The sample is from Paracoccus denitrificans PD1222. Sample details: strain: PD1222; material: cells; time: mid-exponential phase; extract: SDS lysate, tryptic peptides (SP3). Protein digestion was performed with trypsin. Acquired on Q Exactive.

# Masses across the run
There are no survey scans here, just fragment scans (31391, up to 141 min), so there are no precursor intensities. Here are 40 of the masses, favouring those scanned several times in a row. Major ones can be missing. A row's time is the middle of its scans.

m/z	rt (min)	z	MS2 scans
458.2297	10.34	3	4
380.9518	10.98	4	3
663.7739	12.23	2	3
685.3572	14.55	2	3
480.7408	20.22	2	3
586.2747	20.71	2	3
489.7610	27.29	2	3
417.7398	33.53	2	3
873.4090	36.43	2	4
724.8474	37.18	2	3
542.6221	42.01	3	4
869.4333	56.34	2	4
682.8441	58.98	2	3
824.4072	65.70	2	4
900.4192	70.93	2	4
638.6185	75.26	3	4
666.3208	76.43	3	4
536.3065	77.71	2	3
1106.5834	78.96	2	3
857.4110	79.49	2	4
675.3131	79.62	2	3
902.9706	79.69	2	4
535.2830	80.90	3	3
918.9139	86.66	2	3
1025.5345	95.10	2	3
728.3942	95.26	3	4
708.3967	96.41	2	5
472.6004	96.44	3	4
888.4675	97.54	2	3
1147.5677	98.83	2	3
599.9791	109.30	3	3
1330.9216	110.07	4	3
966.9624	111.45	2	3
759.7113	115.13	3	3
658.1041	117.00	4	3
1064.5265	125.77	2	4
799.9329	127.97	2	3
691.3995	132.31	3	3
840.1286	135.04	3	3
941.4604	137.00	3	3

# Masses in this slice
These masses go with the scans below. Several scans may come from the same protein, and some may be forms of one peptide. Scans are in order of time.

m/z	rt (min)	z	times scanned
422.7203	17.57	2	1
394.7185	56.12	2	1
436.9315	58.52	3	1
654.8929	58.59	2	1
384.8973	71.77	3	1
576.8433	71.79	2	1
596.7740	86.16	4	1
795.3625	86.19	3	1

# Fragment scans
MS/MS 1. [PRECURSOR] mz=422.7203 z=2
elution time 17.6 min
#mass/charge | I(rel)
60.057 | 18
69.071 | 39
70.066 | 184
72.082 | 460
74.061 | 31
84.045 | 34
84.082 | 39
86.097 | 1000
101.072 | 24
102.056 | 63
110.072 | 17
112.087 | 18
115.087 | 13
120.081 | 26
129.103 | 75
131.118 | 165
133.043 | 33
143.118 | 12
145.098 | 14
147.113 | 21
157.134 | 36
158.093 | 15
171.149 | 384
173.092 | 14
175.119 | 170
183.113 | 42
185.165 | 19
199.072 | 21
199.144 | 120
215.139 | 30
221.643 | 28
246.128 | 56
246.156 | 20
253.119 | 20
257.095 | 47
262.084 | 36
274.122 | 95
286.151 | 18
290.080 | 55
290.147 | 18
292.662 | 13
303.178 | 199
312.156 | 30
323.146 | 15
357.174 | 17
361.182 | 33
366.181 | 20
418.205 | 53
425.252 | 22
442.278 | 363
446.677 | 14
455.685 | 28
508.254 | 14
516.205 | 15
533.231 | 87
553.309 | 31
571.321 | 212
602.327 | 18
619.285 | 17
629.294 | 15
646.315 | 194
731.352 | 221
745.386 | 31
Best match: IC(cam)EPVAR
Probability correct: 0.99
Other candidates: n/a
Protein: Peptide deformylase (def, A1AZR5)
Fragment matches:
imm P 70.066
imm V 72.082
imm E-H2O 84.045
imm L/I 86.097
imm E 102.056
imm R-NH3 112.087
imm C(cam) 133.043
y1-NH3+ 158.093
y1+ 175.119
y4++ 221.643
a2+ 246.128
y2+ 246.156
internal-C(cam)E-CO 262.084
b2+ 274.122
internal-C(cam)E 290.080
y6-H2O++ 357.174
y6++ 366.181
y4-NH3+ 425.252
y4+ 442.278
y5-H2O+ 553.309
y5+ 571.321
y6+ 731.352

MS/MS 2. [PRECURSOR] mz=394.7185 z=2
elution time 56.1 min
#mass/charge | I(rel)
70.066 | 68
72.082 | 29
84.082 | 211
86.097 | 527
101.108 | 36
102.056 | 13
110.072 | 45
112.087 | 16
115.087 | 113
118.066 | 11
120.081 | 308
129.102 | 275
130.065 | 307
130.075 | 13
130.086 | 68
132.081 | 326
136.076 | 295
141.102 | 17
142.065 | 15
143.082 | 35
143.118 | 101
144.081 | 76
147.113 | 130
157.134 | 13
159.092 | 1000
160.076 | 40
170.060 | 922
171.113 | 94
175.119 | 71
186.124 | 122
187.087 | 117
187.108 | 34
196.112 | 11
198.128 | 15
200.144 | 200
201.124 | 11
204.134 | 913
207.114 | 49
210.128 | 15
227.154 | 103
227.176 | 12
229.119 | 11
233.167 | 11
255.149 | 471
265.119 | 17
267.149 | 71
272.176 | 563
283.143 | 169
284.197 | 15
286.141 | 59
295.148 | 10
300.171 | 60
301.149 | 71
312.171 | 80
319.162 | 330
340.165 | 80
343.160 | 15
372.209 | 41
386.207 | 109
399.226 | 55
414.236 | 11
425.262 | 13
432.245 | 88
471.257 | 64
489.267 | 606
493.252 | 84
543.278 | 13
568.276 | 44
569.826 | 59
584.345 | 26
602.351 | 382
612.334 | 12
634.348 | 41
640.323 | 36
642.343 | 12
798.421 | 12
Best match: WLGLDGK
Probability correct: 0.99
Other candidates: n/a
Protein: Peptide deformylase (def, A1AZR5)
Fragment matches:
imm K-NH3 84.082
imm L/I 86.097
imm K 101.108
y1-H2O+ 129.102
y1-NH3+ 130.086
internal-LG-CO 143.118
y1+ 147.113
imm W 159.092
internal-LG 171.113
y2-H2O+ 186.124
y2-NH3+ 187.108
internal-LD-CO 201.124
y2+ 204.134
internal-LD 229.119
a2+ 272.176
internal-LGL 284.197
internal-GLD 286.141
b2+ 300.171
y3-H2O+ 301.149
y3+ 319.162
internal-GLDG 343.160
prec-NH3++ 386.207
internal-LGLD 399.226
y4-H2O+ 414.236
y4+ 432.245
y5-H2O+ 471.257
y5+ 489.267
y6-H2O+ 584.345
y6+ 602.351

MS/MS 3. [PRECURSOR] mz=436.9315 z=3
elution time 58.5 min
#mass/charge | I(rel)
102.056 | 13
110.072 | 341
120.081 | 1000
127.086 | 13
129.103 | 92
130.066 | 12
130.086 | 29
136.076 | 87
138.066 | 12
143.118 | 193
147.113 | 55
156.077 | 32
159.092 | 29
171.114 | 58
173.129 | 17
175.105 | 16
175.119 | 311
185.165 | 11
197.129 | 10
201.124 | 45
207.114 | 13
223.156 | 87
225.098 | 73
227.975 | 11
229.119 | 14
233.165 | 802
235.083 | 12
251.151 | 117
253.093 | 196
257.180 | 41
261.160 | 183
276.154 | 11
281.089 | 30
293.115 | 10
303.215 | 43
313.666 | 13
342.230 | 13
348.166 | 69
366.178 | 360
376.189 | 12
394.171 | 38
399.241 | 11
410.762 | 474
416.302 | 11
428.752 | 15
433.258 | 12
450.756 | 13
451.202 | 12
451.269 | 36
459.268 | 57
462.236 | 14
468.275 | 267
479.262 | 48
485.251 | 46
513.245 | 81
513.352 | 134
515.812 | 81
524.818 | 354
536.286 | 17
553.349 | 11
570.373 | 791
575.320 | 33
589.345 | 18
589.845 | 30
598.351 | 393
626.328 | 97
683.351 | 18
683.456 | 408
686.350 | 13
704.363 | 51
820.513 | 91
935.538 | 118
Best match: LFIDHLGPIKR
Probability correct: 0.99
Other candidates: n/a
Protein: Peptide deformylase (def, A1AZR5)
Fragment matches:
imm H 110.072
imm F 120.081
internal-LG-CO 143.118
internal-LG 171.114
y1+ 175.119
internal-ID-CO 201.124
internal-HL-CO 223.156
internal-DH-CO 225.098
internal-ID 229.119
a2+ 233.165
internal-HL 251.151
internal-DH 253.093
y4++ 257.180
b2+ 261.160
y2+ 303.215
b5++ 313.666
y6++ 342.230
internal-IDH 366.178
internal-FID 376.189
y7++ 410.762
y3+ 416.302
y8-H2O++ 459.268
y8++ 468.275
internal-IDHL 479.262
internal-FIDH 513.245
y4+ 513.352
y9-H2O++ 515.812
y9++ 524.818
y5-NH3+ 553.349
y5+ 570.373
y10-H2O++ 589.345
y10-NH3++ 589.845
y10++ 598.351
b5+ 626.328
y6+ 683.456
y7+ 820.513
y8+ 935.538

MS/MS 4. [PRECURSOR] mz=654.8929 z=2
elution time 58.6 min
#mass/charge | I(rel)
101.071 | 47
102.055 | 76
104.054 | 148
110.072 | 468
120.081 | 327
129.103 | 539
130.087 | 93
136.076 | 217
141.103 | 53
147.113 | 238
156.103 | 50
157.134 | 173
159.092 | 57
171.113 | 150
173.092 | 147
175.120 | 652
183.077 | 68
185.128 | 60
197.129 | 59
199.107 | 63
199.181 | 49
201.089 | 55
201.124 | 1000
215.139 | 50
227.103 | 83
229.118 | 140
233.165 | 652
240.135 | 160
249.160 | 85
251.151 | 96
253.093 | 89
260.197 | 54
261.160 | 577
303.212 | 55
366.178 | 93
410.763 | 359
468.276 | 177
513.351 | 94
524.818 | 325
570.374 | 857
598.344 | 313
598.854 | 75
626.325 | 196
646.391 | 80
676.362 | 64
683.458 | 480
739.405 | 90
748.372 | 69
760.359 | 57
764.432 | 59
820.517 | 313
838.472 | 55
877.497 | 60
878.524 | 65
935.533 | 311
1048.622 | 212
The same neutral mass as scan 3, in a different charge state and at about the same time. The peaks in common include scan 3's y5+, y6+, y7+, y7++, y8+, y8++, y9++ and y10++.
Best match: LFIDHLGPIKR
Probability correct: 0.99
Other candidates: n/a
Protein: Peptide deformylase (def, A1AZR5)
Fragment matches:
imm H 110.072
imm F 120.081
internal-LG 171.113
y1+ 175.120
internal-ID-CO 201.124
internal-ID 229.118
a2+ 233.165
internal-HL 251.151
internal-DH 253.093
b2+ 261.160
y2+ 303.212
internal-IDH 366.178
y7++ 410.763
y8++ 468.276
y4+ 513.351
y9++ 524.818
y5+ 570.374
y10++ 598.344
b5+ 626.325
y6+ 683.458
b6+ 739.405
y7+ 820.517
y8+ 935.533
y9+ 1048.622

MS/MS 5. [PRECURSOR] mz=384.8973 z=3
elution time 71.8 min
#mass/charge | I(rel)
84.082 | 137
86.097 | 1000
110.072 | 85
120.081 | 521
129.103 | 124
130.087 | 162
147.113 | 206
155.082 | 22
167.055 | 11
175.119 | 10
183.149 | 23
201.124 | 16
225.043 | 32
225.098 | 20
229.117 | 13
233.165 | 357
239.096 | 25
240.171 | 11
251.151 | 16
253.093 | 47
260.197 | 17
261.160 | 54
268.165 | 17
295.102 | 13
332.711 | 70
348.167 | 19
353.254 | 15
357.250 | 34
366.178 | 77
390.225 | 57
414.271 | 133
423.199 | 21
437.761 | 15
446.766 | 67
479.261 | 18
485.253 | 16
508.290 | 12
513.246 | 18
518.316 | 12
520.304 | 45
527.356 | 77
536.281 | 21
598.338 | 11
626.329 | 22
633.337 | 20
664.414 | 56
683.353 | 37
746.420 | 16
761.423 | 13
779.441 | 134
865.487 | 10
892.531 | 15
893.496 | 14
Compared with scan 4, the neutral mass is about 156.10 Da lighter. Shared peaks include that scan's b2+ and b5+. Moved by the same mass: scan 4's y2+ to 147.113 (y1+ here), y4+ to 357.250 (y3+ here), y5+ to 414.271 (y4+ here), y6+ to 527.356 (y5+ here), y7+ to 664.414 (y6+ here).
Best match: LFIDHLGPIK
Probability correct: 0.99
Other candidates: n/a
Protein: Peptide deformylase (def, A1AZR5)
Fragment matches:
imm K-NH3 84.082
imm L/I 86.097
imm H 110.072
imm F 120.081
y1-H2O+ 129.103
y1-NH3+ 130.087
y1+ 147.113
internal-GP 155.082
internal-ID-CO 201.124
internal-DH-CO 225.098
internal-ID 229.117
a2+ 233.165
internal-HL 251.151
internal-DH 253.093
y2+ 260.197
b2+ 261.160
internal-LGP 268.165
y6++ 332.711
y3+ 357.250
internal-IDH 366.178
y7++ 390.225
y4+ 414.271
internal-DHLG 423.199
y8-H2O++ 437.761
y8++ 446.766
internal-IDHL 479.261
internal-FIDH 513.246
y9++ 520.304
y5+ 527.356
a5+ 598.338
b5+ 626.329
y6+ 664.414
y7+ 779.441
y8+ 892.531
b8+ 893.496

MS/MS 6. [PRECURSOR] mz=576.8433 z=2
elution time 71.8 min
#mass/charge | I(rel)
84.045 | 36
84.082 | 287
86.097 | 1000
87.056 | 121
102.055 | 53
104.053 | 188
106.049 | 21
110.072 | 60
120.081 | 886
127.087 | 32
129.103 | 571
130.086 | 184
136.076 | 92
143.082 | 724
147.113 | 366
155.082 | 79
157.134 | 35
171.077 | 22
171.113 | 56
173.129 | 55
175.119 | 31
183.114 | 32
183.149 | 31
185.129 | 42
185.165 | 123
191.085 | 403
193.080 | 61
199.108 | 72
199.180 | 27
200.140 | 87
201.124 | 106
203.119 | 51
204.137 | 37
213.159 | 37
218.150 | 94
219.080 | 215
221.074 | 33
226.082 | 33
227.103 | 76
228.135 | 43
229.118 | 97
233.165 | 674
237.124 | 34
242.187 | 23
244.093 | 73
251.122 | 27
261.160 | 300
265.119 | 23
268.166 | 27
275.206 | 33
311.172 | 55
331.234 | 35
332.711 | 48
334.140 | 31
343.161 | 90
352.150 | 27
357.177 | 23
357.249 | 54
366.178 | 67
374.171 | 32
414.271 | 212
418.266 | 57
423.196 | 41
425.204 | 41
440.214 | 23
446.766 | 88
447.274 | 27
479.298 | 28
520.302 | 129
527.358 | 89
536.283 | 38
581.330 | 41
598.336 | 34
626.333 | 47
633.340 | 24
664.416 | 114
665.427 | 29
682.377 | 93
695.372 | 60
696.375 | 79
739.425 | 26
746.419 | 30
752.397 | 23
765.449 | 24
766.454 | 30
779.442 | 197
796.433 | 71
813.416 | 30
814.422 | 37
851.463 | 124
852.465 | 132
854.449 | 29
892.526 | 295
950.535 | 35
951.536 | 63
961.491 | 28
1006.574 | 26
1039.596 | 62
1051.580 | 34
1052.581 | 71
The same neutral mass as scan 5, in a different charge state and at about the same time. The peaks in common include that scan's y4+, y5+, y6+, y6++, y7+, y8+, y8++ and y9++.
Best match: LFIDHLGPIK
Probability correct: 0.99
Other candidates: n/a
Protein: Peptide deformylase (def, A1AZR5)
Fragment matches:
imm K-NH3 84.082
imm L/I 86.097
imm H 110.072
imm F 120.081
internal-GP-CO 127.087
y1-H2O+ 129.103
y1-NH3+ 130.086
y1+ 147.113
internal-GP 155.082
internal-LG 171.113
internal-ID-CO 201.124
internal-ID 229.118
a2+ 233.165
y2-H2O+ 242.187
b2+ 261.160
internal-LGP 268.166
y6++ 332.711
y3+ 357.249
internal-IDH 366.178
y4+ 414.271
internal-DHLG 423.196
y8++ 446.766
y9++ 520.302
y5+ 527.358
a5+ 598.336
b5+ 626.333
y6+ 664.416
y7+ 779.442
b7+ 796.433
y8+ 892.526
b9+ 1006.574
y9+ 1039.596
Probable second peptide in the scan: SMVENLTVGVSEGFKK, charge 3, m/z 575.63; its peaks: b2+ 219.080, y2+ 275.206, y4+ 479.298, y6+ 695.372, y8+ 851.463, y9+ 950.535, y10+ 1051.580

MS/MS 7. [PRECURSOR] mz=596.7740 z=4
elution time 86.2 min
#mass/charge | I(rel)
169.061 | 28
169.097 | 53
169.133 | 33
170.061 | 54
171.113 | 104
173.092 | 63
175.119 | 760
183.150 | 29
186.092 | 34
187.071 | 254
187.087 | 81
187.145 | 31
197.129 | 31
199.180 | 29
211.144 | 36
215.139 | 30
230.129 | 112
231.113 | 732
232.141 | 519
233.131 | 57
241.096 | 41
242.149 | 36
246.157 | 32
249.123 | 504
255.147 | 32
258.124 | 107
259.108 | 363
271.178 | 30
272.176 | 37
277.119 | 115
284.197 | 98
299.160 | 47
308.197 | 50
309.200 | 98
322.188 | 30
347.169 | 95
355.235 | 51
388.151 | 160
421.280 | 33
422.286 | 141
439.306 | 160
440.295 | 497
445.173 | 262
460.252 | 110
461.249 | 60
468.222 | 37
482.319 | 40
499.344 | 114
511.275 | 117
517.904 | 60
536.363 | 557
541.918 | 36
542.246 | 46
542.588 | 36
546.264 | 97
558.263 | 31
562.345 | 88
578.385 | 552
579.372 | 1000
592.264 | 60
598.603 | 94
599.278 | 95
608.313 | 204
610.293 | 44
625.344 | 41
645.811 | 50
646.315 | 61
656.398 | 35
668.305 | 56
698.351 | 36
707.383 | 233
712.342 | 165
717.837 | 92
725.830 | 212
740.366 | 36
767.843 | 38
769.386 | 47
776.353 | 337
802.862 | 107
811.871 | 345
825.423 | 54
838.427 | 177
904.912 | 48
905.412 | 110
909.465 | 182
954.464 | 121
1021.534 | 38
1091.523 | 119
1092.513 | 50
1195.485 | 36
Best match: EFEGLWATC(cam)AQHEIDHLDGR
Probability correct: 0.99
Other candidates: n/a
Protein: Peptide deformylase (def, A1AZR5)
Fragment matches:
y1+ 175.119
y2+ 232.141
a2+ 249.123
b2-H2O+ 259.108
b2+ 277.119
y5++ 299.160
y3+ 347.169
b3-H2O+ 388.151
b4-H2O+ 445.173
y4+ 460.252
y13+++ 517.904
y9++ 546.264
y10++ 610.293
y11++ 645.811
y11++ isotope 646.315
y6+ 712.342
y12++ 725.830
y13-NH3++ 767.843
y13++ 776.353
y14-H2O++ 802.862
y14++ 811.871
y7+ 825.423
y15++ 904.912
y8+ 954.464
y9+ 1091.523

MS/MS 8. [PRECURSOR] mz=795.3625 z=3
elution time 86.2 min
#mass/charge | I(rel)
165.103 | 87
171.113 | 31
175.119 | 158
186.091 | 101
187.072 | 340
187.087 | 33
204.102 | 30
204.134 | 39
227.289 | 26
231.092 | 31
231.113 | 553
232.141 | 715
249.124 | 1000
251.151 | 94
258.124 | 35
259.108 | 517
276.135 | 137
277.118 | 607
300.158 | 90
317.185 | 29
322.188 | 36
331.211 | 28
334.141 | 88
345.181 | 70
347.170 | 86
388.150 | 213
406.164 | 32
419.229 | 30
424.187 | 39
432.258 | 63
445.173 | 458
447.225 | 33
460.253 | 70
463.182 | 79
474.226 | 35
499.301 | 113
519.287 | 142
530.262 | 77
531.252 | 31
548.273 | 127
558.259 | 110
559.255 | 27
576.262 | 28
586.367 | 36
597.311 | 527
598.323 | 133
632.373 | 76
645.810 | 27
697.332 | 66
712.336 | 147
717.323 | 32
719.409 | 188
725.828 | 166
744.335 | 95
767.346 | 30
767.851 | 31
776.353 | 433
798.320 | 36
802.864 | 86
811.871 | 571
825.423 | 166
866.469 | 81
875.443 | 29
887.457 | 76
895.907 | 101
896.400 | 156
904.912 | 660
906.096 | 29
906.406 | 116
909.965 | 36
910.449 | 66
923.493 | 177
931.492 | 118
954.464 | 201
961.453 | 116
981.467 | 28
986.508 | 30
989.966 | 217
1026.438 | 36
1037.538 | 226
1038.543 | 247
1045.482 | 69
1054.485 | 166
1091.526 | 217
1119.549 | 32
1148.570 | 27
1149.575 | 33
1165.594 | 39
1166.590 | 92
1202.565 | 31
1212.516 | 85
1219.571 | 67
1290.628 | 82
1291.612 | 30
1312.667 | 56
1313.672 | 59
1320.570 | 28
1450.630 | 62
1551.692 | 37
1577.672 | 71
Same neutral mass as scan 7, at another charge and at about the same time. The peaks in common include that scan's y7+, y8+, y9+, y11++, y12++, y13++, y14++ and y15++.
Best match: EFEGLWATC(cam)AQHEIDHLDGR
Probability correct: 0.99
Other candidates: n/a
Protein: Peptide deformylase (def, A1AZR5)
Fragment matches:
internal-GL 171.113
y1+ 175.119
internal-EG 187.072
y2+ 232.141
a2+ 249.124
internal-HL 251.151
internal-WA 258.124
b2-H2O+ 259.108
b2+ 277.118
internal-EGL 300.158
internal-FEG 334.141
y3+ 347.170
b3-H2O+ 388.150
b3+ 406.164
b4-H2O+ 445.173
internal-FEGL 447.225
y4+ 460.253
b4+ 463.182
a5+ 548.273
b5-H2O+ 558.259
b5+ 576.262
y5+ 597.311
y11++ 645.810
y6+ 712.336
y12-NH3++ 717.323
y12++ 725.828
b6-H2O+ 744.335
y13-H2O++ 767.346
y13-H2O++ isotope 767.851
y13++ 776.353
y14-H2O++ 802.864
y14++ 811.871
y7+ 825.423
y15-H2O++ 895.907
y15-NH3++ 896.400
y15++ 904.912
y8+ 954.464
y16++ 961.453
y17++ 989.966
y18-H2O++ 1045.482
y18++ 1054.485
y9+ 1091.526
y10-NH3+ 1202.565
y10+ 1219.571
y11+ 1290.628
y13+ 1551.692

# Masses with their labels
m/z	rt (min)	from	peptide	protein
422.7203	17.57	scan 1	IC(cam)EPVAR	def
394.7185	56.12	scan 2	WLGLDGK	def
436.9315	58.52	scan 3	LFIDHLGPIKR	def
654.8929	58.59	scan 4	LFIDHLGPIKR	def
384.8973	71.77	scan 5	LFIDHLGPIK	def
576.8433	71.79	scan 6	LFIDHLGPIK	def
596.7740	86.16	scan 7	EFEGLWATC(cam)AQHEIDHLDGR	def
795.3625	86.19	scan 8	EFEGLWATC(cam)AQHEIDHLDGR	def

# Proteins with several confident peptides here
- Scans 1, 2, 3, 4, 5, 6, 7 and 8: 5 peptides of Peptide deformylase (def, A1AZR5). These scans cover residues 17-23, 115-121 and 126-156 of its 173 residues.